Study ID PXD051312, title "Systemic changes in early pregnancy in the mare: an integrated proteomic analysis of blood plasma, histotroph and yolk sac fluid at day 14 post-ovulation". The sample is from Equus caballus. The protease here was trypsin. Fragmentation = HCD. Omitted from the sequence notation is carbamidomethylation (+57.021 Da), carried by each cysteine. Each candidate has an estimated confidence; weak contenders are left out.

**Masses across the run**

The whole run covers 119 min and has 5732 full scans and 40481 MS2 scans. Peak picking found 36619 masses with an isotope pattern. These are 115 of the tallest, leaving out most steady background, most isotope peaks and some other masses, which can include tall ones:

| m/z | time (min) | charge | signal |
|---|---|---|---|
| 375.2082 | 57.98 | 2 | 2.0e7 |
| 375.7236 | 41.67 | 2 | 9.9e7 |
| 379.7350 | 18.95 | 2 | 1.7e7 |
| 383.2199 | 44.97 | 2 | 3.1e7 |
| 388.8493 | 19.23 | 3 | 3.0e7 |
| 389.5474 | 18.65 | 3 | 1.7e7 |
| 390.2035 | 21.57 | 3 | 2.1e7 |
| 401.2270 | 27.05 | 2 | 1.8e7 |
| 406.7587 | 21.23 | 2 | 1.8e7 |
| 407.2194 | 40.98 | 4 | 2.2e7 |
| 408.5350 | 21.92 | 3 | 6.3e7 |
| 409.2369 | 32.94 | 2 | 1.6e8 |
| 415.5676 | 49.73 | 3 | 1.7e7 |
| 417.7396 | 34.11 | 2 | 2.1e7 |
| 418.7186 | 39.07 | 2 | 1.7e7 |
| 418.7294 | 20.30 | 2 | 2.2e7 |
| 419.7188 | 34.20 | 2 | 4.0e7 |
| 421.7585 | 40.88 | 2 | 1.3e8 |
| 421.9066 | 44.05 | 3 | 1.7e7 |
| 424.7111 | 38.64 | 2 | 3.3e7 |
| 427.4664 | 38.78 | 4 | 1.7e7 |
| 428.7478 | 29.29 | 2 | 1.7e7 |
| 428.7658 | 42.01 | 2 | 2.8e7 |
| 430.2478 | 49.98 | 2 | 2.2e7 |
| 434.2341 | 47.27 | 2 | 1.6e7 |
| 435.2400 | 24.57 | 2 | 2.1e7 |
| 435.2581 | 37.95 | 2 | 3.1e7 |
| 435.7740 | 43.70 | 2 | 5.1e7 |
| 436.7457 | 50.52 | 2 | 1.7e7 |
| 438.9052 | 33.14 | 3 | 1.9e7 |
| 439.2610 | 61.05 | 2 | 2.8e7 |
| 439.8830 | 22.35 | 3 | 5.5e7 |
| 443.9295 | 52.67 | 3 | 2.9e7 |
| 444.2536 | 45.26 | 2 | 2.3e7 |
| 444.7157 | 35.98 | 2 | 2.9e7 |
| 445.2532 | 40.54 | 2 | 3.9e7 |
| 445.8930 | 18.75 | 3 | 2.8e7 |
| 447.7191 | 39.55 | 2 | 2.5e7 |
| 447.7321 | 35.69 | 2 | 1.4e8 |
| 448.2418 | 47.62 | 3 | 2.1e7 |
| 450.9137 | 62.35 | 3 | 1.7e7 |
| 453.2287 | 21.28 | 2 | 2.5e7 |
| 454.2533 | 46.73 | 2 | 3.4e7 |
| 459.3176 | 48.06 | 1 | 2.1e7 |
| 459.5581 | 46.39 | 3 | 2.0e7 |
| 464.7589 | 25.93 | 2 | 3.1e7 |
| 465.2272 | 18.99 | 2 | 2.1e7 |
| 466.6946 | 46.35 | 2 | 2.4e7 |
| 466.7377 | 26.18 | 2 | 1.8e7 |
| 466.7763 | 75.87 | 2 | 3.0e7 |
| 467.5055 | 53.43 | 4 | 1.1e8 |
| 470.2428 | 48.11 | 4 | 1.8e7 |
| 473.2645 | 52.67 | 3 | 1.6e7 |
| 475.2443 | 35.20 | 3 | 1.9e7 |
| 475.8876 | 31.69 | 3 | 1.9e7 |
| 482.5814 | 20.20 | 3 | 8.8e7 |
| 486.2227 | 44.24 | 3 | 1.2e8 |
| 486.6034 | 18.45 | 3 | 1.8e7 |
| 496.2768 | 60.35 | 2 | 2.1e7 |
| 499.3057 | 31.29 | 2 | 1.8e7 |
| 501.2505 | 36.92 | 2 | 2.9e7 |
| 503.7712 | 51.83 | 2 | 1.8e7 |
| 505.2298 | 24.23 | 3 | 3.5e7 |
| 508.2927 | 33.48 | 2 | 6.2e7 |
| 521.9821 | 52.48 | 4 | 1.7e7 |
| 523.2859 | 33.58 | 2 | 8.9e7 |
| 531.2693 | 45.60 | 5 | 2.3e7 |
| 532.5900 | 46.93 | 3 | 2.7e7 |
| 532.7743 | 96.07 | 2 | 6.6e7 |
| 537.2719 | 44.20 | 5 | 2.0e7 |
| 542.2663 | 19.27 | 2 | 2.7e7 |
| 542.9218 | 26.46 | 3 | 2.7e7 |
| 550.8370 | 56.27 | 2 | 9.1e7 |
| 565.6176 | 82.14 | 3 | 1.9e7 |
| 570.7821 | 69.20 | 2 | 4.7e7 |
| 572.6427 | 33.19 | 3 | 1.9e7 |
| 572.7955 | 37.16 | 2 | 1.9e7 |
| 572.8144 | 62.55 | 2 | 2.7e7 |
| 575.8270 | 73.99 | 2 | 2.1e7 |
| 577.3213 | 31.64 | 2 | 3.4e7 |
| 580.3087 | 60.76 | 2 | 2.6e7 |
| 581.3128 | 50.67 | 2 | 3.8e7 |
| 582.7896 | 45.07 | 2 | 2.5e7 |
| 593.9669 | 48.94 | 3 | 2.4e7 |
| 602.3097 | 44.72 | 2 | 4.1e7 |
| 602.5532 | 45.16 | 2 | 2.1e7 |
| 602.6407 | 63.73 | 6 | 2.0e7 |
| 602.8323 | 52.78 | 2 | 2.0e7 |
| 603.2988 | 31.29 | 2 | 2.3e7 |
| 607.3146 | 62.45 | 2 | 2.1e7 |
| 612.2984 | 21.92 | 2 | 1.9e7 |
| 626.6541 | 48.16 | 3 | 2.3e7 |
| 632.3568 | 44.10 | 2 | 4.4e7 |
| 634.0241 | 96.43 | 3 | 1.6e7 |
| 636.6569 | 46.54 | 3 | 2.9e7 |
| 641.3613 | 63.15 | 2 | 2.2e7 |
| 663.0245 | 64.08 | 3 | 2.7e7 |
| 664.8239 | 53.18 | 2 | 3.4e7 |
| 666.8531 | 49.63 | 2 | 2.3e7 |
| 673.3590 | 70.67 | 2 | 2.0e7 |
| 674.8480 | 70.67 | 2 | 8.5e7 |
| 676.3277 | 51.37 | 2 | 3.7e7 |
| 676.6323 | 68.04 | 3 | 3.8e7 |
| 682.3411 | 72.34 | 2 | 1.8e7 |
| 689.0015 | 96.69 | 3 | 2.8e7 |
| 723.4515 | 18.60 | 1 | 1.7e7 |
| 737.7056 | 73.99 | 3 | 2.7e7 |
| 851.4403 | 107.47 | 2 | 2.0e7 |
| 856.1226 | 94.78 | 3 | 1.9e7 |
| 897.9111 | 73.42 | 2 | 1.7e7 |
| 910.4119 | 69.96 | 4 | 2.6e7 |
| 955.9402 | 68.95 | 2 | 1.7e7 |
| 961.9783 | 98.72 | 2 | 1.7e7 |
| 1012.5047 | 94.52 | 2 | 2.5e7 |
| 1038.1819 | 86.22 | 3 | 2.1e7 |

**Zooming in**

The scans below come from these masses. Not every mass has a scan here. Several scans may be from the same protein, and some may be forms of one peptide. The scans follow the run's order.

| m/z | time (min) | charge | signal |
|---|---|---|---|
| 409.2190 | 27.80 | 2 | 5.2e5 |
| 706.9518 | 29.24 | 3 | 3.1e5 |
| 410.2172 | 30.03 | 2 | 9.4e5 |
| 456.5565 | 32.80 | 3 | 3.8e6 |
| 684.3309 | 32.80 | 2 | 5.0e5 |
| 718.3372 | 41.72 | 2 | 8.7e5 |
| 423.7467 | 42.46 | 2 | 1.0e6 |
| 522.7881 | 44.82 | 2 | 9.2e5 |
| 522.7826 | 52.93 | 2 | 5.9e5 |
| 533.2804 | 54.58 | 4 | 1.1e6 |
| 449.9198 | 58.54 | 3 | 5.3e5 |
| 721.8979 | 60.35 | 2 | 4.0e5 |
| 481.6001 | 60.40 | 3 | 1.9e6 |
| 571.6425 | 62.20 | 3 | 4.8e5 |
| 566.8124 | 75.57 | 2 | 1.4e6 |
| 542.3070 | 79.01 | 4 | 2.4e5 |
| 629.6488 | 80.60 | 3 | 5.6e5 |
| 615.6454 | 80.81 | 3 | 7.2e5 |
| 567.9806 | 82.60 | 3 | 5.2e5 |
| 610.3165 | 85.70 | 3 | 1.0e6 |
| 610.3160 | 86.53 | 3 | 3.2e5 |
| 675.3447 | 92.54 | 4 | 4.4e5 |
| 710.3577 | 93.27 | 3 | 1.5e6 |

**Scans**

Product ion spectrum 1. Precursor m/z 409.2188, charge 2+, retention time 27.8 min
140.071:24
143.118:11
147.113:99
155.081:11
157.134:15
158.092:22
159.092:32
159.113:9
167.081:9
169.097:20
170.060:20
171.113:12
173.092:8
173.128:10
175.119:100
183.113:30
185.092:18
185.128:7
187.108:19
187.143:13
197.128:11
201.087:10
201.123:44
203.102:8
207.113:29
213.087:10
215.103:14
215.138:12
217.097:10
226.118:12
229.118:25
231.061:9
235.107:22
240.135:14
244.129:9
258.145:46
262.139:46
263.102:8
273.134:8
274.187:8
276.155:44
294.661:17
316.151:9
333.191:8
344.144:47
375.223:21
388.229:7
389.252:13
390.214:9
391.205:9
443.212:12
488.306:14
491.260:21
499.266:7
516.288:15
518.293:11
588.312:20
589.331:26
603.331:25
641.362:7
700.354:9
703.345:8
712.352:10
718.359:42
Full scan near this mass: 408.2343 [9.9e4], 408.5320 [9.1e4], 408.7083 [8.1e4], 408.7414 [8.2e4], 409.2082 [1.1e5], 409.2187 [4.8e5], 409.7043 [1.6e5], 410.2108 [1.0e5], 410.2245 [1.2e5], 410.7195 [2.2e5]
Call: VDDLVEK
Confidence: very strong
Assigned peaks: 147.11 [y1]; 187.11 [a2]; 215.10 [b2]; 258.15 [y2-H2O]; 276.16 [y2]; 344.14 [internal-DDL]; 375.22 [y3]; 443.21 [b4]; 488.31 [y4]; 603.33 [y5]; 700.35 [y6-H2O]; 718.36 [y6]

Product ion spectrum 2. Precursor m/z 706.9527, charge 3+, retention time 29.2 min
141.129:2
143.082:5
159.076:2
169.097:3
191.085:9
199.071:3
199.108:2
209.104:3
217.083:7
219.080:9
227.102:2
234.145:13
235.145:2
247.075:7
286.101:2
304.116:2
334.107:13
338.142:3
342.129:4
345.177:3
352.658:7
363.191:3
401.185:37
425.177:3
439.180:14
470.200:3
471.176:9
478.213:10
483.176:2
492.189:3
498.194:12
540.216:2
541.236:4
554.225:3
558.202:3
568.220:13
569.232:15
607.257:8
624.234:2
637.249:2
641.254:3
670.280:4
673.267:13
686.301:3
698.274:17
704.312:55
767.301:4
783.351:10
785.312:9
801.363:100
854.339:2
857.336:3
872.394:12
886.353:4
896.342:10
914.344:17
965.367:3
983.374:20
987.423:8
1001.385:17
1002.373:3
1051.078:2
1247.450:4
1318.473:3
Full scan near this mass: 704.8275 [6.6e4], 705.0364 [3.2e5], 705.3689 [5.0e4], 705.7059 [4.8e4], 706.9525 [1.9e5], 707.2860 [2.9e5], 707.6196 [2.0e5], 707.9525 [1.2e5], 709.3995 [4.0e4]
Call: GSSEHAESESMDAPPEDESK
Confidence: very strong
Assigned peaks: 169.10 [internal-AP]; 191.09 [internal-SM-CO]; 199.07 [internal-SE-H2O]; 199.11 [internal-PE-CO]; 209.10 [internal-HA]; 217.08 [internal-SE]; 219.08 [internal-SM]; 227.10 [internal-PE]; 234.15 [y2]; 247.08 [internal-MD]; 286.10 [internal-SSE-H2O]; 304.12 [internal-SSE]; 334.11 [internal-SMD]; 342.13 [internal-PED]; 345.18 [y3-H2O]; 352.66 [y6++]; 363.19 [y3]; 401.19 [y7++]; 425.18 [internal-SEHA]; 439.18 [internal-PPED]; 470.20 [a5]; 478.21 [y4]; 492.19 [b10-H2O++]; 498.19 [b5]; 541.24 [a6]; 558.20 [internal-PEDES]; 569.23 [b6]; 607.26 [y5]; 624.23 [b12++]; 670.28 [a7]; 686.30 [y6-H2O]; 698.27 [b7]; 704.31 [y6]; 767.30 [b8-H2O]; 783.35 [y7-H2O]; 785.31 [b8]; 801.36 [y7]; 872.39 [y8]; 886.35 [a9]; 896.34 [b9-H2O]; 914.34 [b9]; 983.37 [b10-H2O]; 987.42 [y9]; 1001.39 [b10]; 1247.45 [b12]; 1318.47 [b13]

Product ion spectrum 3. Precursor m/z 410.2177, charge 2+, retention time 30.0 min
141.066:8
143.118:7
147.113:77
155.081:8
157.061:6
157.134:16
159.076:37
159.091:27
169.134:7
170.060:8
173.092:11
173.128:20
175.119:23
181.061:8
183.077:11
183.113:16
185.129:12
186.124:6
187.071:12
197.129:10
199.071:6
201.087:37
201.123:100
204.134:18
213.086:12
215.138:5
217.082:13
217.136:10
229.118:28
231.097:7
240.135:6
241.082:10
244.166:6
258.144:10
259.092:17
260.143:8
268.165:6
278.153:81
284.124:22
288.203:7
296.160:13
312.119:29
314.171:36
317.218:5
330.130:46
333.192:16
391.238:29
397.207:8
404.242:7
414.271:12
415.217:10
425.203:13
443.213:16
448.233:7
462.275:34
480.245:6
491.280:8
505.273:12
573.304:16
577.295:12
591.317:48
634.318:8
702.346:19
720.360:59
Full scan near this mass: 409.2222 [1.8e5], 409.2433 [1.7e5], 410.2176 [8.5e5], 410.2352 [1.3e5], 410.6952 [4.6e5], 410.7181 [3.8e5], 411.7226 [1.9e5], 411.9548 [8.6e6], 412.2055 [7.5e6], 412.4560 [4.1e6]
Call: VEEALMK
Confidence: very strong
Assigned peaks: 147.11 [y1]; 157.13 [internal-AL-CO]; 173.09 [internal-EA-CO]; 183.08 [internal-EA-H2O]; 185.13 [internal-AL]; 201.09 [internal-EA]; 201.12 [a2]; 229.12 [b2]; 231.10 [internal-EE-CO]; 241.08 [internal-EE-H2O]; 259.09 [internal-EE]; 260.14 [y2-H2O]; 278.15 [y2]; 296.16 [y5++]; 312.12 [internal-EEA-H2O]; 314.17 [internal-EAL]; 330.13 [internal-EEA]; 391.24 [y3]; 443.21 [internal-EEAL]; 462.28 [y4]; 573.30 [y5-H2O]; 591.32 [y5]; 702.35 [y6-H2O]; 720.36 [y6]

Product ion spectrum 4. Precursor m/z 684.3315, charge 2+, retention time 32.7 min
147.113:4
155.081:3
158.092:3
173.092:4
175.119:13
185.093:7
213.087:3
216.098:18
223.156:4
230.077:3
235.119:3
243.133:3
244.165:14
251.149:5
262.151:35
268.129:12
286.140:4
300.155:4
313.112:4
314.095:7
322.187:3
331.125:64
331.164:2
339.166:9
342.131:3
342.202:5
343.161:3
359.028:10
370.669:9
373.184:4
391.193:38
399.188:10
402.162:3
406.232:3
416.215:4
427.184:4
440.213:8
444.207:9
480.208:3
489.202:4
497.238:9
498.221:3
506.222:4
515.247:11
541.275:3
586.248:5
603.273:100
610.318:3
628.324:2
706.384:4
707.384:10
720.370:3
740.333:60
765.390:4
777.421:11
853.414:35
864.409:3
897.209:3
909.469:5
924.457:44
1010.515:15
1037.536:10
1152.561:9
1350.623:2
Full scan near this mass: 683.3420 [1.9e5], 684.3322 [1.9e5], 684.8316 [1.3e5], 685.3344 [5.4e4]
Call: TNDLALHPDESR
Confidence: very strong
Assigned peaks: 158.09 [y1-NH3]; 175.12 [y1]; 185.09 [internal-PD-CO]; 213.09 [internal-PD]; 216.10 [b2]; 223.16 [internal-LH-CO]; 230.08 [internal-ND]; 235.12 [internal-HP]; 251.15 [internal-LH]; 262.15 [y2]; 300.16 [internal-DLA]; 313.11 [b3-H2O]; 314.10 [b3-NH3]; 322.19 [internal-ALH]; 331.13 [b3]; 342.13 [internal-PDE]; 343.16 [internal-NDL]; 370.67 [y6++]; 373.18 [y3-H2O]; 391.19 [y3]; 416.22 [a4]; 427.18 [b4-NH3]; 444.21 [b4]; 497.24 [b5-H2O]; 498.22 [b5-NH3]; 506.22 [y4]; 515.25 [b5]; 586.25 [y5-NH3]; 603.27 [y5]; 610.32 [b6-H2O]; 628.32 [b6]; 740.33 [y6]; 765.39 [b7]; 853.41 [y7]; 924.46 [y8]; 1037.54 [y9]; 1152.56 [y10]

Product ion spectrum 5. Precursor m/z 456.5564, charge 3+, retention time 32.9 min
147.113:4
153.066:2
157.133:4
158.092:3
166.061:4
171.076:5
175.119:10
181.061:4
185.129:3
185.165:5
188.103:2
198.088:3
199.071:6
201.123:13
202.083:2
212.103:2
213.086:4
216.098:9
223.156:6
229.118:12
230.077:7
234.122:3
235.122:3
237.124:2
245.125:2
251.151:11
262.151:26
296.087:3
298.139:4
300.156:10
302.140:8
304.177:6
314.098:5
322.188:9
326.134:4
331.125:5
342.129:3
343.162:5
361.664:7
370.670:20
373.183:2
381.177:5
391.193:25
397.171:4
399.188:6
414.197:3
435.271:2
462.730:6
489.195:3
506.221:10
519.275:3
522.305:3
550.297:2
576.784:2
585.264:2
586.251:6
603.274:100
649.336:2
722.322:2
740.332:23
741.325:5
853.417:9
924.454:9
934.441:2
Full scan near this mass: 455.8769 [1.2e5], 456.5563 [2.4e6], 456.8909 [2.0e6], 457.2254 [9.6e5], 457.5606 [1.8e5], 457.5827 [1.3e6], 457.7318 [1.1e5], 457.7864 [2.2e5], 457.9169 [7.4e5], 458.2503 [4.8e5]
The same neutral mass as scan 4, in a different charge state and at about the same time. Recurring here: scan 4's y2, y3, y4, y5, y6, y6++, y7 and y8.
Call: TNDLALHPDESR
Confidence: very strong
Assigned peaks: 157.13 [internal-LA-CO]; 158.09 [y1-NH3]; 175.12 [y1]; 185.13 [internal-LA]; 188.10 [a2]; 198.09 [b2-H2O]; 199.07 [b2-NH3]; 201.12 [internal-DL-CO]; 202.08 [internal-ND-CO]; 213.09 [internal-PD]; 216.10 [b2]; 223.16 [internal-LH-CO]; 229.12 [internal-DL]; 230.08 [internal-ND]; 245.13 [y2-NH3]; 251.15 [internal-LH]; 262.15 [y2]; 300.16 [internal-DLA]; 302.14 [y5++]; 314.10 [b3-NH3]; 322.19 [internal-ALH]; 331.13 [b3]; 342.13 [internal-PDE]; 343.16 [internal-NDL]; 361.66 [y6-H2O++]; 370.67 [y6++]; 373.18 [y3-H2O]; 391.19 [y3]; 414.20 [internal-NDLA]; 435.27 [internal-LALH]; 462.73 [y8++]; 489.20 [y4-NH3]; 506.22 [y4]; 519.28 [y9++]; 576.78 [y10++]; 585.26 [y5-H2O]; 586.25 [y5-NH3]; 603.27 [y5]; 722.32 [y6-H2O]; 740.33 [y6]; 853.42 [y7]; 924.45 [y8]

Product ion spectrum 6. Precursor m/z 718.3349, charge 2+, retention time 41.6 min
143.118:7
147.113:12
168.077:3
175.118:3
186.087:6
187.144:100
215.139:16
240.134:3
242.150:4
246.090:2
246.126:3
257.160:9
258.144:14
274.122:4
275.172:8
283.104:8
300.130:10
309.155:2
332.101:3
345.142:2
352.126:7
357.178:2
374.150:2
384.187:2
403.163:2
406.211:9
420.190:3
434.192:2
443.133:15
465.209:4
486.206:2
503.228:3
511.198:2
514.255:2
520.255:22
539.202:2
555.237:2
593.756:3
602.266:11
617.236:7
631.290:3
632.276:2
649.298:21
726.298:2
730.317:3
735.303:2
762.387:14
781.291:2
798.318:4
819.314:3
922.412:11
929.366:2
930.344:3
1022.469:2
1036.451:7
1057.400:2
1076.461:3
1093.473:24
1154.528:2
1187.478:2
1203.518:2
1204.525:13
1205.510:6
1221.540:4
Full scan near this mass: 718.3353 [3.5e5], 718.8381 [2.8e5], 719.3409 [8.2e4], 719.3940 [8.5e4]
Call: TLQGNCLENMQK
Confidence: very strong
Assigned peaks: 147.11 [y1]; 186.09 [internal-QG]; 187.14 [a2]; 215.14 [b2]; 242.15 [internal-LQ]; 246.09 [internal-NM]; 246.13 [internal-CL-CO]; 257.16 [y2-H2O]; 258.14 [y2-NH3]; 274.12 [internal-CL]; 275.17 [y2]; 300.13 [internal-QGN]; 332.10 [internal-GNC]; 357.18 [internal-LEN]; 374.15 [internal-NMQ]; 403.16 [internal-CLE]; 406.21 [y3]; 503.23 [y4-NH3]; 514.26 [b5]; 520.26 [y4]; 602.27 [y10-H2O++]; 631.29 [y5-H2O]; 632.28 [y5-NH3]; 649.30 [y5]; 762.39 [y6]; 922.41 [y7]; 1036.45 [y8]; 1076.46 [y9-NH3]; 1093.47 [y9]; 1203.52 [y10-H2O]; 1204.53 [y10-NH3]; 1221.54 [y10]

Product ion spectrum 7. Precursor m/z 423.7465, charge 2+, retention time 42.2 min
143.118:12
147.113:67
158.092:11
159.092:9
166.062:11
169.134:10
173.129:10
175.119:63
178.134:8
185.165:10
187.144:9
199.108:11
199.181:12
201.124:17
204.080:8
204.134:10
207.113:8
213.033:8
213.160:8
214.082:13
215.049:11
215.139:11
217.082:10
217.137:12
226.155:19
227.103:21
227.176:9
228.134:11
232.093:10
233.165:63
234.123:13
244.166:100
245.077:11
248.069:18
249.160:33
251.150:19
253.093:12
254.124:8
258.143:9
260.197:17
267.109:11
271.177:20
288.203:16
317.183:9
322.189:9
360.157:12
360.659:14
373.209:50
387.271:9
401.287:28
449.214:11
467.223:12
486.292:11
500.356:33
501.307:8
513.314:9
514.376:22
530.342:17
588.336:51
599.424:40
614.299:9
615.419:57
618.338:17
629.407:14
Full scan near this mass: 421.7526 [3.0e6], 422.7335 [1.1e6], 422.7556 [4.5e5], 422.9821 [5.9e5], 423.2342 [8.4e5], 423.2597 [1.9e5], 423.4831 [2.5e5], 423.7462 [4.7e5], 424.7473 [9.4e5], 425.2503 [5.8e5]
Call: SCVIVIR
Confidence: moderate
Not ruled out: SCVIVLR [very weak]
The sequence fits with Ile and with Leu.
Assigned peaks under the best match: 158.09 [y1-NH3]; 175.12 [y1]; 248.07 [b2]; 271.18 [y2-NH3]; 288.20 [y2]; 387.27 [y3]; 500.36 [y4]; 599.42 [y5]

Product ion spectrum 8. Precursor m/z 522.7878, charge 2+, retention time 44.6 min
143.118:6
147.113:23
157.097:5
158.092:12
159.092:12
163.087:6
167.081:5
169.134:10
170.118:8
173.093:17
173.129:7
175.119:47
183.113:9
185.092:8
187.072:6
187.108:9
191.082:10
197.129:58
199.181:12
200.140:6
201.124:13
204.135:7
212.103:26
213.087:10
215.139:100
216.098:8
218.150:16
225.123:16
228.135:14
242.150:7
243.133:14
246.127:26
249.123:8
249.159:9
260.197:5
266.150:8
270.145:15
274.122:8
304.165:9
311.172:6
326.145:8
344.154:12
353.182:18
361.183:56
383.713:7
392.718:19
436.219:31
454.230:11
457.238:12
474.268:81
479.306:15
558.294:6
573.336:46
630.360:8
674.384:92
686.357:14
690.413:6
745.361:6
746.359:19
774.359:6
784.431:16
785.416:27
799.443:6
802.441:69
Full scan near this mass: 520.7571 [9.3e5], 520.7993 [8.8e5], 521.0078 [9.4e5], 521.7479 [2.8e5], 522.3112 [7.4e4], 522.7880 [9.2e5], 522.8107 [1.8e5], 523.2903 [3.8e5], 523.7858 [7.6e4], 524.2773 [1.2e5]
Call: EIQTVLGER
Confidence: very strong
Assigned peaks: 158.09 [y1-NH3]; 173.13 [internal-TV-CO]; 175.12 [y1]; 183.11 [internal-TV-H2O]; 187.07 [internal-GE]; 201.12 [internal-TV]; 215.14 [a2]; 225.12 [b2-H2O]; 242.15 [internal-IQ]; 243.13 [b2]; 304.17 [y2]; 344.15 [y3-NH3]; 353.18 [b3-H2O]; 361.18 [y3]; 392.72 [y7-H2O++]; 454.23 [b4-H2O]; 457.24 [y4-NH3]; 474.27 [y4]; 573.34 [y5]; 674.38 [y6]; 784.43 [y7-H2O]; 785.42 [y7-NH3]; 802.44 [y7]

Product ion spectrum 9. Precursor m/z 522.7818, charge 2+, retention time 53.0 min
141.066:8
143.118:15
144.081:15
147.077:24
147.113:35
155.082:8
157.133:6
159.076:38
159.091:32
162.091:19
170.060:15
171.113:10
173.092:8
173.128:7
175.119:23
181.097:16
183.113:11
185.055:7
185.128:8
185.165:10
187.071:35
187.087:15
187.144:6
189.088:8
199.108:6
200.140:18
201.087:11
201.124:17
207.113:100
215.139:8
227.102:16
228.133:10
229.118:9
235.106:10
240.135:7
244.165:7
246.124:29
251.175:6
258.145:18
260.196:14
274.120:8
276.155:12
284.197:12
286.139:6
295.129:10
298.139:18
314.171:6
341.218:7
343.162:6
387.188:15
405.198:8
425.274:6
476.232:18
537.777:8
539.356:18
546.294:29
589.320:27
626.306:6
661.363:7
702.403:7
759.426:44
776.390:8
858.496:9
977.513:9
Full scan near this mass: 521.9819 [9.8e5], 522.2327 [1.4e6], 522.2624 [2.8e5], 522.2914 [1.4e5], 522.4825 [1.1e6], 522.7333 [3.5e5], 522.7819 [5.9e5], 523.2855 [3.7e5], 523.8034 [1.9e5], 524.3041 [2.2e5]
Call: DAVGILAEEK
Confidence: very strong
Assigned peaks: 147.11 [y1]; 159.08 [a2]; 187.07 [b2]; 228.13 [internal-AVG]; 258.15 [a3]; 276.16 [y2]; 284.20 [internal-GIL]; 286.14 [b3]; 314.17 [internal-LAE]; 341.22 [internal-AVGI]; 343.16 [b4]; 387.19 [y3-H2O]; 405.20 [y3]; 476.23 [y4]; 589.32 [y5]; 702.40 [y6]; 759.43 [y7]; 858.50 [y8]

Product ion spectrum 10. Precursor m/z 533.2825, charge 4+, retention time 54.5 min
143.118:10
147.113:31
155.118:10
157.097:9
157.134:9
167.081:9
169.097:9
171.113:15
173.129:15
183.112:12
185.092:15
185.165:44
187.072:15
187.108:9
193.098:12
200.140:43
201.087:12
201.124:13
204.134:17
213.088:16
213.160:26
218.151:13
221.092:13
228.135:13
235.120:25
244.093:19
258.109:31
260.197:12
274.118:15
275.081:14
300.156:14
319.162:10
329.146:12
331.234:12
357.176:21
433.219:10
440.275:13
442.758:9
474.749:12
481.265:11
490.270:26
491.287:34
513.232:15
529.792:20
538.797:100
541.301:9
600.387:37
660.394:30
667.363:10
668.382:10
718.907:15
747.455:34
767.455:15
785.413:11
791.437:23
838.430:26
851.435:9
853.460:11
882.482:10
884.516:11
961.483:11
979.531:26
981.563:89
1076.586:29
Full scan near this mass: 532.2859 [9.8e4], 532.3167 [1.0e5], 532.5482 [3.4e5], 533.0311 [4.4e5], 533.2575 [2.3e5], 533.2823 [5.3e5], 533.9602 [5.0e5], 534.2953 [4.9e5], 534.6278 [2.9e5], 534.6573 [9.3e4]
Call: VLAGEAPSVNDPPDVLDRHK selected as M+1
Confidence: strong
Assigned peaks: 147.11 [y1]; 185.17 [a2]; 213.16 [b2]; 258.11 [internal-AGE]; 329.15 [internal-VND]; 440.28 [y3]; 481.27 [y8-H2O++]; 490.27 [y8++]; 513.23 [internal-PSVND]; 529.79 [y9-H2O++]; 538.80 [y9++]; 541.30 [b6]; 668.38 [y5]; 767.46 [y6]; 882.48 [y7]; 979.53 [y8]; 1076.59 [y9]

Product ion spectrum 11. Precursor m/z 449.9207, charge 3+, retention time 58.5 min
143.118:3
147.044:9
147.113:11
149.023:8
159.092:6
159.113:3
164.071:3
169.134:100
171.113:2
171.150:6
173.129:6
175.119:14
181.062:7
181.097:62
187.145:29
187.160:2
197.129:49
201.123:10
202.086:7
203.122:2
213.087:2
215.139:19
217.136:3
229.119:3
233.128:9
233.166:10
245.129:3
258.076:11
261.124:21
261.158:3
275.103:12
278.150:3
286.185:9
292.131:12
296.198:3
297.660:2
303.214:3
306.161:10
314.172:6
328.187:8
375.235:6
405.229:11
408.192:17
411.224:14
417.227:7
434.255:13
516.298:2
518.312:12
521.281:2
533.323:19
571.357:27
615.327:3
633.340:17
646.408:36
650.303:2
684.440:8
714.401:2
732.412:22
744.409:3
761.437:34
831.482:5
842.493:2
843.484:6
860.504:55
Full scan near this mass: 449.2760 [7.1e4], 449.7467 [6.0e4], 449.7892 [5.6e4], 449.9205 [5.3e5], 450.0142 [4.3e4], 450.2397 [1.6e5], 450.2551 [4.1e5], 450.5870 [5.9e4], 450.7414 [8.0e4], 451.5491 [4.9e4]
Call: YQPVVDIVMRK
Confidence: very strong
Assigned peaks: 147.11 [y1]; 275.10 [b2-NH3]; 286.19 [y2-NH3]; 292.13 [b2]; 296.20 [internal-PVV]; 303.21 [y2]; 314.17 [internal-VVD]; 328.19 [internal-VDI]; 411.22 [internal-PVVD]; 417.23 [y3-NH3]; 434.26 [y3]; 516.30 [y4-NH3]; 533.32 [y4]; 646.41 [y5]; 744.41 [y6-NH3]; 761.44 [y6]; 842.49 [y7-H2O]; 843.48 [y7-NH3]; 860.50 [y7]

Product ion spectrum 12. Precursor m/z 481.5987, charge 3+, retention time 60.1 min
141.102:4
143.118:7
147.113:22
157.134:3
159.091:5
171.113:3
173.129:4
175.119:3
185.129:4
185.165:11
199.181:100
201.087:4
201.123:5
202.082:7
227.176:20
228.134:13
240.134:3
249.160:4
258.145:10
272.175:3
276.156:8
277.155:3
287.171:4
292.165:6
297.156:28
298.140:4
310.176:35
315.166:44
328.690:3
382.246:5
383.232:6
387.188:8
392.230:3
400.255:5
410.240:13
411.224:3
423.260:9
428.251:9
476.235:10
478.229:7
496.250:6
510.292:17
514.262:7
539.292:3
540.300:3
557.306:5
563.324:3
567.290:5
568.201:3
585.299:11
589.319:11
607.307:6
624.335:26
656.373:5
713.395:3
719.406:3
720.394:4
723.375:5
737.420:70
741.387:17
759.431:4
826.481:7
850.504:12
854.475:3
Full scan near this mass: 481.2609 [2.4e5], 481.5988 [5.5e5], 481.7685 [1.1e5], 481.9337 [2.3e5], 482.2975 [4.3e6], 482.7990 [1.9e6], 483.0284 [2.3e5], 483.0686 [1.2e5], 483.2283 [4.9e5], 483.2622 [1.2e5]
Against scan 9, this peptide measures about 398.23 Da heavier. The peaks in common include that scan's y1, y2, y4, y5 and y7. Shifted by that mass: that scan's b2 to 585.30 (b5 here), b4 to 741.39 (b7 here).
Call: ELRDAVGILAEEK
Confidence: very strong
Assigned peaks: 147.11 [y1]; 258.15 [y2-H2O]; 276.16 [y2]; 387.19 [y3-H2O]; 476.24 [y4]; 496.25 [b4-H2O]; 514.26 [b4]; 557.31 [a5]; 567.29 [b5-H2O]; 585.30 [b5]; 589.32 [y5]; 713.40 [a7]; 723.38 [b7-H2O]; 741.39 [b7]; 759.43 [y7]; 826.48 [a8]; 854.48 [b8]
Probably co-isolated: LIINSLYK/2 at m/z 482.30, with 227.18 [b2]; 310.18 [y2]; 423.26 [y3]; 510.29 [y4]; 624.34 [y5]; 737.42 [y6]; 850.50 [y7]

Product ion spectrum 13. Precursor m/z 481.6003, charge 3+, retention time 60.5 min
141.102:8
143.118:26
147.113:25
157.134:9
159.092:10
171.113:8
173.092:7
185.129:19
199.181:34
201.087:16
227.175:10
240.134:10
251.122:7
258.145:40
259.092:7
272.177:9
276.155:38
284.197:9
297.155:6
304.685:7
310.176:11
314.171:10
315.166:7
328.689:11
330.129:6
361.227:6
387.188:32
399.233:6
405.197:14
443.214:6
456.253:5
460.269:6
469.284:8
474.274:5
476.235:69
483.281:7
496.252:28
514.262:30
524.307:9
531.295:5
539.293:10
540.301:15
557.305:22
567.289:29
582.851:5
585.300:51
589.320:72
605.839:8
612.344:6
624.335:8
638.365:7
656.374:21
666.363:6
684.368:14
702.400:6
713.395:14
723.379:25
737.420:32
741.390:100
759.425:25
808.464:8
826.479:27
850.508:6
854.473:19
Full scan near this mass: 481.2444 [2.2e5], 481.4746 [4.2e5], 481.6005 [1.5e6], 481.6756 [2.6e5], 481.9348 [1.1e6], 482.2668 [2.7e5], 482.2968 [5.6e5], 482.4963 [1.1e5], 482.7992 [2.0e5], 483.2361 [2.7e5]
The same precursor as scan 12 and at about the same time. Recurring here: that scan's b5, b7, b8, y1, y2, y4, y5 and y7.
Call: ELRDAVGILAEEK
Confidence: very strong
Assigned peaks: 143.12 [internal-AV-CO]; 147.11 [y1]; 157.13 [internal-LA-CO]; 171.11 [internal-AV]; 173.09 [internal-AE-CO]; 185.13 [internal-LA]; 199.18 [internal-IL-CO]; 201.09 [internal-AE]; 227.18 [internal-IL]; 258.15 [y2-H2O]; 259.09 [internal-EE]; 276.16 [y2]; 284.20 [internal-GIL]; 314.17 [internal-LAE]; 330.13 [internal-AEE]; 387.19 [y3-H2O]; 399.23 [b3]; 405.20 [y3]; 443.21 [internal-LAEE]; 456.25 [internal-LRDA]; 476.24 [y4]; 496.25 [b4-H2O]; 514.26 [b4]; 557.31 [a5]; 567.29 [b5-H2O]; 585.30 [b5]; 589.32 [y5]; 656.37 [a6]; 666.36 [b6-H2O]; 684.37 [b6]; 702.40 [y6]; 713.40 [a7]; 723.38 [b7-H2O]; 741.39 [b7]; 759.43 [y7]; 826.48 [a8]; 854.47 [b8]

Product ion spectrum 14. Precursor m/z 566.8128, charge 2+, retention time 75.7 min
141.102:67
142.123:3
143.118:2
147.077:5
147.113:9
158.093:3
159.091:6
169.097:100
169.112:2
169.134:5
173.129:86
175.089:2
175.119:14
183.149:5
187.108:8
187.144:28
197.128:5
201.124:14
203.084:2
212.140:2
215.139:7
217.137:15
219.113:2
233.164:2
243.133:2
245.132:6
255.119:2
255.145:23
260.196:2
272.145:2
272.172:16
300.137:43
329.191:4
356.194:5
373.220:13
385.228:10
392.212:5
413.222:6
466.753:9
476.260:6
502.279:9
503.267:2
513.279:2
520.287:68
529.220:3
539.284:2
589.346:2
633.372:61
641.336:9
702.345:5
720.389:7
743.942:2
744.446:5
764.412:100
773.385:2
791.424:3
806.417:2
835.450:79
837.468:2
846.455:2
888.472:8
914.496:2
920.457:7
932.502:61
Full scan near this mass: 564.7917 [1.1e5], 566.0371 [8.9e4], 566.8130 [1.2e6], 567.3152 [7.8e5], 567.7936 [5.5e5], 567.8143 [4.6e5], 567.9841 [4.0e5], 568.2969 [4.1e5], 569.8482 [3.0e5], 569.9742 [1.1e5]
Call: SLPAMIFTPR
Confidence: very strong
Assigned peaks: 141.10 [internal-PA-CO]; 158.09 [y1-NH3]; 169.10 [internal-PA]; 173.13 [a2]; 175.09 [internal-AM-CO]; 175.12 [y1]; 201.12 [b2]; 203.08 [internal-AM]; 217.14 [internal-MI-CO]; 245.13 [internal-MI]; 255.15 [y2-NH3]; 272.17 [y2]; 300.14 [internal-PAM]; 356.19 [y3-NH3]; 373.22 [y3]; 413.22 [internal-LPAM]; 466.75 [y8++]; 502.28 [y4-H2O]; 520.29 [y4]; 633.37 [y5]; 764.41 [y6]; 835.45 [y7]; 914.50 [y8-H2O]; 932.50 [y8]
Probably co-isolated: TIFAYFTGSK/2 at m/z 567.79, with 147.11 [y1]; 215.14 [b2]; 392.21 [y4]; 539.28 [y5]; 702.35 [y6]; 773.39 [y7]; 920.46 [y8]

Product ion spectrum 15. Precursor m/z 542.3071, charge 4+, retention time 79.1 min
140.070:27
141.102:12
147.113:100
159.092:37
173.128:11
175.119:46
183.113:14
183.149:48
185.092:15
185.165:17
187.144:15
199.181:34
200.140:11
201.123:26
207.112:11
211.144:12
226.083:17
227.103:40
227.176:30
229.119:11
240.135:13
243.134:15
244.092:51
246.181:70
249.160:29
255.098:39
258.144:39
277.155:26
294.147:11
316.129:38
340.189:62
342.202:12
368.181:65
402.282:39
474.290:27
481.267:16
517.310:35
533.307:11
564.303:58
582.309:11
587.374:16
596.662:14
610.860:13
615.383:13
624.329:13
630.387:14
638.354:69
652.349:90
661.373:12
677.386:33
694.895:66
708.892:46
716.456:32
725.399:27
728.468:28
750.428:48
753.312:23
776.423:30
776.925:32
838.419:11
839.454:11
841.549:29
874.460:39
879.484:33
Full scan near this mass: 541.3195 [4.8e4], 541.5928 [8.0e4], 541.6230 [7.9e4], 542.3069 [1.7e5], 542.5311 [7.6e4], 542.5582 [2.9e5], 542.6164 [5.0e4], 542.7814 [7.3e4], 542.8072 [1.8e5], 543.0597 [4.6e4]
Call: YAVRFIPRENGIYLIDVK
Confidence: strong
Assigned peaks: 147.11 [y1]; 207.11 [a2]; 246.18 [y2]; 342.20 [internal-LID]; 474.29 [y4]; 587.37 [y5]; 652.35 [b11++]; 708.89 [b12++]; 750.43 [b6]

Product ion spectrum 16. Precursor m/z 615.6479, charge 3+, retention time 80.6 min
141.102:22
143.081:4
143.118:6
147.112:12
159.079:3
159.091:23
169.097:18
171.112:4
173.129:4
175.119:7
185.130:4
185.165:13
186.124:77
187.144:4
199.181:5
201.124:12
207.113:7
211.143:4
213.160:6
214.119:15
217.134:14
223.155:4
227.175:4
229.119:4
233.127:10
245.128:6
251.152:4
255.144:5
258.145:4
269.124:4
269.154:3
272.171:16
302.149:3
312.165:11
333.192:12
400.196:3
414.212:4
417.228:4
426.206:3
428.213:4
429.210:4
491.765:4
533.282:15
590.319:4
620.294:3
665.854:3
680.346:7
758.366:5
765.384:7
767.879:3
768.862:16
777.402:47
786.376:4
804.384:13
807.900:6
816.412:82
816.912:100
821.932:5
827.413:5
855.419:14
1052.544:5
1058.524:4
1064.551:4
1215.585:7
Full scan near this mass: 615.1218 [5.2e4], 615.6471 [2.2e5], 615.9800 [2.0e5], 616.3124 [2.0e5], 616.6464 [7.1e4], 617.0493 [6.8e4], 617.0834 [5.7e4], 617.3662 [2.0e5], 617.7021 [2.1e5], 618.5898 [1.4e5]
Call: NVPYRYFQPFGFGPR
Confidence: very strong
Assigned peaks: 175.12 [y1]; 186.12 [a2]; 214.12 [b2]; 217.13 [internal-PF-CO]; 245.13 [internal-PF]; 255.14 [y2-NH3]; 272.17 [y2]; 302.15 [internal-PFG]; 312.17 [y3-NH3]; 533.28 [y5]; 680.35 [y6]; 767.88 [y12++]; 777.40 [y7]; 807.90 [y13-NH3++]; 816.41 [y13++]; 816.91 [y13++ iso1]; 827.41 [b14-NH3++]; 855.42 [internal-PYRYFQ]; 1052.54 [y9]; 1215.59 [y10]

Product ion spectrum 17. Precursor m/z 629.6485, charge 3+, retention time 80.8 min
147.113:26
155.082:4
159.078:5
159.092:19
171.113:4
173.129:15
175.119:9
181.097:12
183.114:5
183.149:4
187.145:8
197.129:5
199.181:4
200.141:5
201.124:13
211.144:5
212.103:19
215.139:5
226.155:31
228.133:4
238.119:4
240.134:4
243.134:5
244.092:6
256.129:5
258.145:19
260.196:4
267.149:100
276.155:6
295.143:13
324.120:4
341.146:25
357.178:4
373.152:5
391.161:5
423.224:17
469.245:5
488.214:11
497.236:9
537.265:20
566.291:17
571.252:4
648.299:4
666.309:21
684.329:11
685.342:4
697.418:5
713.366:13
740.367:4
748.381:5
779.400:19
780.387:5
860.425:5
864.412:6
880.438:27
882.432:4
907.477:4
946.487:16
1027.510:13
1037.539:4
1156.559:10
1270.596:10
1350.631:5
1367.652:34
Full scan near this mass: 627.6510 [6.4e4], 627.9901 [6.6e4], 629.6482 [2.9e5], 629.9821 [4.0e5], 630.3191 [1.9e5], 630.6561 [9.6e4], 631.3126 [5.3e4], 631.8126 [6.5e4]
Call: FFPKPNEFTLENFEK
Confidence: very strong
Assigned peaks: 147.11 [y1]; 187.15 [internal-TL-CO]; 197.13 [internal-TL-H2O]; 212.10 [internal-PN]; 215.14 [internal-TL]; 226.16 [internal-PK]; 243.13 [internal-LE]; 244.09 [internal-NE]; 258.15 [y2-H2O]; 267.15 [a2]; 276.16 [y2]; 295.14 [b2]; 341.15 [internal-PNE]; 357.18 [internal-LEN]; 373.15 [internal-NEF-H2O]; 391.16 [internal-NEF]; 423.22 [y3]; 488.21 [internal-PNEF]; 537.27 [y4]; 566.29 [internal-PKPNE]; 648.30 [y5-H2O]; 666.31 [y5]; 684.33 [y11++]; 713.37 [b6-H2O]; 748.38 [y12++]; 779.40 [y6]; 860.43 [b7]; 880.44 [y7]; 1027.51 [y8]; 1156.56 [y9]; 1270.60 [y10]; 1350.63 [y11-NH3]; 1367.65 [y11]

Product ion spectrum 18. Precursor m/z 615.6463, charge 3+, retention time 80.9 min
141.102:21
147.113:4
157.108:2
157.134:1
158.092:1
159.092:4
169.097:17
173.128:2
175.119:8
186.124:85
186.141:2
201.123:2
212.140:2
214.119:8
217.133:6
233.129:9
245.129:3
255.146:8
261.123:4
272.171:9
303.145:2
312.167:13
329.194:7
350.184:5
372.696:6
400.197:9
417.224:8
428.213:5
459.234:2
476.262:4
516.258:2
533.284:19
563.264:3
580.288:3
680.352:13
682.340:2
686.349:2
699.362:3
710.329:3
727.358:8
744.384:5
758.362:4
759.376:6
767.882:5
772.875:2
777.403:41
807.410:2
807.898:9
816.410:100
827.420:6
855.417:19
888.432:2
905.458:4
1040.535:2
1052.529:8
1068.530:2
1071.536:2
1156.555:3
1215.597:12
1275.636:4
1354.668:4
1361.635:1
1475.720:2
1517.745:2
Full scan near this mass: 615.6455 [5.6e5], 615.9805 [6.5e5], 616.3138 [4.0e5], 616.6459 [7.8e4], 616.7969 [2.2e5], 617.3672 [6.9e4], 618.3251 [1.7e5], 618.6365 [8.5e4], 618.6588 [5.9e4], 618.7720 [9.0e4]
Same precursor as scan 16 and at about the same time. Recurring here: that scan's y2, y5, y6, y7, y9, y10, y12++ and y13++.
Call: NVPYRYFQPFGFGPR
Confidence: very strong
Assigned peaks: 157.11 [y1-H2O]; 158.09 [y1-NH3]; 175.12 [y1]; 186.12 [a2]; 214.12 [b2]; 217.13 [internal-PF-CO]; 233.13 [internal-PY-CO]; 245.13 [internal-PF]; 255.15 [y2-NH3]; 261.12 [internal-PY]; 272.17 [y2]; 312.17 [y3-NH3]; 329.19 [y3]; 417.22 [internal-PYR]; 459.23 [y4-NH3]; 476.26 [y4]; 516.26 [y5-NH3]; 533.28 [y5]; 580.29 [internal-PYRY]; 680.35 [y6]; 686.35 [y11++]; 727.36 [internal-PYRYF]; 759.38 [y12-NH3++]; 767.88 [y12++]; 777.40 [y7]; 807.90 [y13-NH3++]; 816.41 [y13++]; 855.42 [internal-PYRYFQ]; 888.43 [y8-NH3]; 905.46 [y8]; 1040.54 [a8]; 1052.53 [y9]; 1068.53 [b8]; 1215.60 [y10]; 1354.67 [y11-NH3]; 1517.75 [y12-NH3]

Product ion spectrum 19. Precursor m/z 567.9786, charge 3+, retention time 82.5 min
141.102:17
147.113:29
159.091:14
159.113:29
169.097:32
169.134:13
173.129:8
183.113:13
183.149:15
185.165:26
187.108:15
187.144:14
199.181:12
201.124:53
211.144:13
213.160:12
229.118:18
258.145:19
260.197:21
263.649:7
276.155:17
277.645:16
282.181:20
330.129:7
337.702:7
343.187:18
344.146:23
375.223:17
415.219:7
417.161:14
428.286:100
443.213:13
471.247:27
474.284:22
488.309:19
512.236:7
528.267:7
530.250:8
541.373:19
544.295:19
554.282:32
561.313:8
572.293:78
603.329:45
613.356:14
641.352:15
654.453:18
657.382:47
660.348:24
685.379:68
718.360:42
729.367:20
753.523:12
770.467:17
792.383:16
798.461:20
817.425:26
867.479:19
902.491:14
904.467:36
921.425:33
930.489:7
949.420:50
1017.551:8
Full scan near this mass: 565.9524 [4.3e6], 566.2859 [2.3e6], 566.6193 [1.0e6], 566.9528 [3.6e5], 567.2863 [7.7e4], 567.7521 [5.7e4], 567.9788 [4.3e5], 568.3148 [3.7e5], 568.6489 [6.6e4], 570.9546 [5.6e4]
Compared with scan 1, the neutral mass is about 884.49 Da heavier. Recurring here: scan 1's y1, y2, y3, y4, y5 and y6.
Call: RWQTLLSVDDLVEK
Confidence: very strong
Assigned peaks: 147.11 [y1]; 159.09 [immonium W]; 258.15 [y2-H2O]; 276.16 [y2]; 277.65 [b4-H2O++]; 330.13 [internal-VDD]; 343.19 [b2]; 344.15 [internal-DDL]; 375.22 [y3]; 415.22 [internal-LSVD]; 417.16 [internal-SVDD]; 443.21 [internal-VDDL]; 471.25 [b3]; 488.31 [y4]; 544.30 [a4]; 554.28 [b4-H2O]; 572.29 [b4]; 603.33 [y5]; 657.38 [a5]; 685.38 [b5]; 718.36 [y6]; 770.47 [a6]; 798.46 [b6]; 817.43 [y7]; 867.48 [b7-H2O]; 904.47 [y8]; 1017.55 [y9]

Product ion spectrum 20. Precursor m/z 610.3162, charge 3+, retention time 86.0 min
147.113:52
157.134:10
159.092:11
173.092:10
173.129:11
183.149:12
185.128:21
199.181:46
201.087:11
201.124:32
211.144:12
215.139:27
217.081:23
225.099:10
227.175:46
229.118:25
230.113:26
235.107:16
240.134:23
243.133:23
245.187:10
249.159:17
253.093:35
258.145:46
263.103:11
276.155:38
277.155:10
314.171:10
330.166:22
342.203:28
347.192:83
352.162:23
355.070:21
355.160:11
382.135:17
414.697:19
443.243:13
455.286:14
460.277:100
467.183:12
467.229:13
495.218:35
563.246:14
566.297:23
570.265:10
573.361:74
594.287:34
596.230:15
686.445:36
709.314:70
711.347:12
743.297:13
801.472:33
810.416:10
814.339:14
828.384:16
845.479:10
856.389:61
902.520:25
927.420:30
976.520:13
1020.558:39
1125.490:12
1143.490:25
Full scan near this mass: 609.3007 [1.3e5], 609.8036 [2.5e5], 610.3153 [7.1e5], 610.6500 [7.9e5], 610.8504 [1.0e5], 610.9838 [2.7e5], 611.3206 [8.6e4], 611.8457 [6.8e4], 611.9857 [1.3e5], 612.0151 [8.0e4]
Call: LEDHVDFATDLILAEK
Confidence: very strong
Assigned peaks: 147.11 [y1]; 157.13 [internal-LA-CO]; 173.09 [internal-AT]; 185.13 [internal-LA]; 199.18 [internal-LI-CO]; 201.09 [internal-AE]; 201.12 [internal-DL-CO]; 215.14 [a2]; 217.08 [internal-TD]; 225.10 [internal-DH-CO]; 227.18 [internal-LI]; 229.12 [internal-DL]; 235.11 [internal-DF-CO]; 243.13 [b2]; 253.09 [internal-DH]; 258.15 [y2-H2O]; 263.10 [internal-DF]; 276.16 [y2]; 314.17 [internal-LAE]; 330.17 [a3]; 342.20 [internal-DLI]; 347.19 [y3]; 352.16 [internal-DHV]; 355.16 [b6++]; 382.14 [internal-EDH]; 455.29 [internal-DLIL]; 460.28 [y4]; 495.22 [b4]; 563.25 [b10-H2O++]; 566.30 [a5]; 573.36 [y5]; 594.29 [b5]; 686.45 [y6]; 709.31 [b6]; 801.47 [y7]; 828.38 [a7]; 856.39 [b7]; 902.52 [y8]; 927.42 [b8]; 1125.49 [b10-H2O]; 1143.49 [b10]

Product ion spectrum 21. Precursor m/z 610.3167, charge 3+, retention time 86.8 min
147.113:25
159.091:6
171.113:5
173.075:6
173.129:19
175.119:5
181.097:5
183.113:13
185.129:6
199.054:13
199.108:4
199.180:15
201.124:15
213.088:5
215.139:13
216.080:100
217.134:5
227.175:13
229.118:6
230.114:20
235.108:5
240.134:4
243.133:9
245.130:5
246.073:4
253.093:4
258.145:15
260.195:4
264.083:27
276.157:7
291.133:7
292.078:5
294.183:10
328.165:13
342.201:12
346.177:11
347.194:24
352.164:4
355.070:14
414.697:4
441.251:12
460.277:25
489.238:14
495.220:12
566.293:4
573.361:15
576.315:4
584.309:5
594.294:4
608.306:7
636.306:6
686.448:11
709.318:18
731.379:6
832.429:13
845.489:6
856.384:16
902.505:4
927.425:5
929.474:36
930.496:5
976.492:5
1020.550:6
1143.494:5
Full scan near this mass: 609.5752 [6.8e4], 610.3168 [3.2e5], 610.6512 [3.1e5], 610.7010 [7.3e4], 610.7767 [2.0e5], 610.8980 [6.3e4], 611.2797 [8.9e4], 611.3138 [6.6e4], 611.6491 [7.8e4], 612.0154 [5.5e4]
The same precursor as scan 20. The peaks in common include that scan's b10, y1, y2, y3, y4, y5, y6 and y8.
Call: LEDHVDFATDLILAEK
Confidence: very strong
Assigned peaks: 147.11 [y1]; 215.14 [a2]; 243.13 [b2]; 258.15 [y2-H2O]; 276.16 [y2]; 342.20 [internal-DLI]; 347.19 [y3]; 352.16 [internal-DHV]; 460.28 [y4]; 495.22 [b4]; 566.29 [a5]; 573.36 [y5]; 594.29 [b5]; 686.45 [y6]; 709.32 [b6]; 856.38 [b7]; 902.51 [y8]; 927.43 [b8]; 1143.49 [b10]

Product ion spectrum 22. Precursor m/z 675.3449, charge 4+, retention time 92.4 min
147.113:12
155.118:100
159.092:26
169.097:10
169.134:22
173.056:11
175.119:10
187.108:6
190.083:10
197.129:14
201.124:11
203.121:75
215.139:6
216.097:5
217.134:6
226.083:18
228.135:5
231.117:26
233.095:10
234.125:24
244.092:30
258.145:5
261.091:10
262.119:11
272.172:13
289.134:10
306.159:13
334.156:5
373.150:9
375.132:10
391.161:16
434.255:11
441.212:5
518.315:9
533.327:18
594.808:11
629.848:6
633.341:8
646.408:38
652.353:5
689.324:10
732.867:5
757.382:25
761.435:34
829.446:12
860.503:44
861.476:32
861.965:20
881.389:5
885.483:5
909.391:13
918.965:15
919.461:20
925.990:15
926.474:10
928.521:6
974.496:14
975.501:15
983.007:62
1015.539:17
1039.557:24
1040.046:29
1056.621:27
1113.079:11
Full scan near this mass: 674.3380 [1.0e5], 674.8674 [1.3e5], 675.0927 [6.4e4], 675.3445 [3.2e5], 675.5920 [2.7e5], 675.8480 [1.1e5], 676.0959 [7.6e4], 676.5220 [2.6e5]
Against scan 11, this peptide measures about 1350.61 Da heavier. Recurring here: scan 11's y1, y3, y4, y5, y6 and y7.
Call: VMENFINESMRYQPVVDIVMRK
Confidence: very strong
Assigned peaks: 147.11 [y1]; 203.12 [a2]; 231.12 [b2]; 373.15 [internal-ENF-H2O]; 375.13 [internal-MEN]; 391.16 [internal-ENF]; 434.26 [y3]; 533.33 [y4]; 646.41 [y5]; 761.44 [y6]; 860.50 [y7]; 925.99 [y15++]; 974.50 [y16-NH3++]; 983.01 [y16++]; 1039.56 [y17++]; 1056.62 [y9]; 1113.08 [y18++]

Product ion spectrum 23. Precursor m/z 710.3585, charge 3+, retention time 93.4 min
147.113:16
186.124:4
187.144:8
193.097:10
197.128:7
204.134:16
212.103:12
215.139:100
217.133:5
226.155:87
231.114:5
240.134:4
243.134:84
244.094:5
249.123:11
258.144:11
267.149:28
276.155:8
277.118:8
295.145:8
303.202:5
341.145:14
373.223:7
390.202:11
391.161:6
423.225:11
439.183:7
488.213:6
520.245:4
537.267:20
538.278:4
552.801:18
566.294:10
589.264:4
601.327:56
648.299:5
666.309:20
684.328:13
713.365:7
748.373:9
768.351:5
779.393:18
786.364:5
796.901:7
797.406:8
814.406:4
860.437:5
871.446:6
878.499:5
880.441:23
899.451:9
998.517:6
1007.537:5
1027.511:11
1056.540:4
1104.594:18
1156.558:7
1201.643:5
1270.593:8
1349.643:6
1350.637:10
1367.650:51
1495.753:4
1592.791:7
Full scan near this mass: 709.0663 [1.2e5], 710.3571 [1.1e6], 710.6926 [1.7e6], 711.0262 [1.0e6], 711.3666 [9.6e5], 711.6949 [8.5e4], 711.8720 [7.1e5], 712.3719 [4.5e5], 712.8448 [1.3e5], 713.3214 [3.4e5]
Relative to scan 17, the neutral mass is about 242.13 Da heavier. Shared peaks include scan 17's y6, y7, y8, y9, y10, y11, y11++ and y12++. Moved by the same mass: scan 17's b2 to 537.27 (b4 here).
Call: LEFFPKPNEFTLENFEK
Confidence: very strong
Assigned peaks: 147.11 [y1]; 212.10 [internal-PN]; 215.14 [a2]; 226.16 [internal-PK]; 231.11 [internal-FT-H2O]; 243.13 [b2]; 244.09 [internal-NE]; 249.12 [internal-FT]; 258.14 [y2-H2O]; 267.15 [internal-FF-CO]; 276.16 [y2]; 277.12 [internal-EF]; 295.15 [internal-FF]; 341.15 [internal-PNE]; 373.22 [internal-FPK]; 390.20 [b3]; 391.16 [internal-NEF]; 423.23 [y3]; 488.21 [internal-PNEF]; 520.25 [y4-NH3]; 537.27 [b4]; 566.29 [internal-PKPNE]; 589.26 [internal-PNEFT]; 648.30 [y5-H2O]; 666.31 [y5]; 684.33 [y11++]; 713.37 [internal-PKPNEF]; 748.37 [y12++]; 779.39 [y6]; 796.90 [b13++]; 797.41 [b13++ iso1]; 880.44 [y7]; 1027.51 [y8]; 1156.56 [y9]; 1270.59 [y10]; 1349.64 [y11-H2O]; 1350.64 [y11-H2O iso1]; 1367.65 [y11]; 1495.75 [y12]; 1592.79 [b13]

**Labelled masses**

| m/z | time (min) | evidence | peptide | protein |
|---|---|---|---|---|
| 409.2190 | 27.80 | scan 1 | VDDLVEK | GNS |
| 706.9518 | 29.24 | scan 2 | GSSEHAESESMDAPPEDESK | ILF3 |
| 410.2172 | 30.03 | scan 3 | VEEALMK | CYP19A1 |
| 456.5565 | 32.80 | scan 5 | TNDLALHPDESR | CYP19A1 |
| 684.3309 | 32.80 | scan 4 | TNDLALHPDESR | CYP19A1 |
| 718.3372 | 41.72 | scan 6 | TLQGNCLENMQK | CYP19A1 |
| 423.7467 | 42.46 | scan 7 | SCVIVIR (I or L uncertain) | ILF3 |
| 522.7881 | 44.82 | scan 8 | EIQTVLGER | CYP19A1 |
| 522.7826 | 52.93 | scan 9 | DAVGILAEEK | CYP19A1 |
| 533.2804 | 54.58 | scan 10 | VLAGEAPSVNDPPDVLDRHK selected as M+1 | ILF3 |
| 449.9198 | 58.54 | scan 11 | YQPVVDIVMRK | CYP19A1 |
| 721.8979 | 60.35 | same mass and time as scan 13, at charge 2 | ELRDAVGILAEEK | CYP19A1 |
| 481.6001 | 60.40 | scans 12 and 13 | ELRDAVGILAEEK | CYP19A1 |
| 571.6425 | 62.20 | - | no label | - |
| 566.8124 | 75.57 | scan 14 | SLPAMIFTPR | CYP19A1 |
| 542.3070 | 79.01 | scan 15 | YAVRFIPRENGIYLIDVK | FLNA |
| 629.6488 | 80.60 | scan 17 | FFPKPNEFTLENFEK | CYP19A1 |
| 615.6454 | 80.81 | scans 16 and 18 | NVPYRYFQPFGFGPR | CYP19A1 |
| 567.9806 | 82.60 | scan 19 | RWQTLLSVDDLVEK | GNS |
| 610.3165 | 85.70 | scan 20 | LEDHVDFATDLILAEK | CYP19A1 |
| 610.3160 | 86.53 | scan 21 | LEDHVDFATDLILAEK | CYP19A1 |
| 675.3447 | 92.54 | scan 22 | VMENFINESMRYQPVVDIVMRK | CYP19A1 |
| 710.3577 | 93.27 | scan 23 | LEFFPKPNEFTLENFEK | CYP19A1 |

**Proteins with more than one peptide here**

- Scans 1 and 19: 2 peptides of N-acetylglucosamine-6-sulfatase (GNS, A0A3Q2I189). These scans cover residues 293-306 of its 553 residues.
- Scans 2, 7 and 10: 3 peptides of Interleukin enhancer binding factor 3 (ILF3, F6QJC7). These scans cover residues 55-74, 183-202 and 225-231 of its 899 residues.
- Scans 3, 4, 5, 6, 8, 9, 11, 12, 13, 14, 16, 17, 18, 20, 21, 22 and 23: 13 peptides of Aromatase (CYP19A1, O46512). These scans cover residues 250-262, 272-287, 328-343, 355-376, 404-435 and 462-495 of its 503 residues.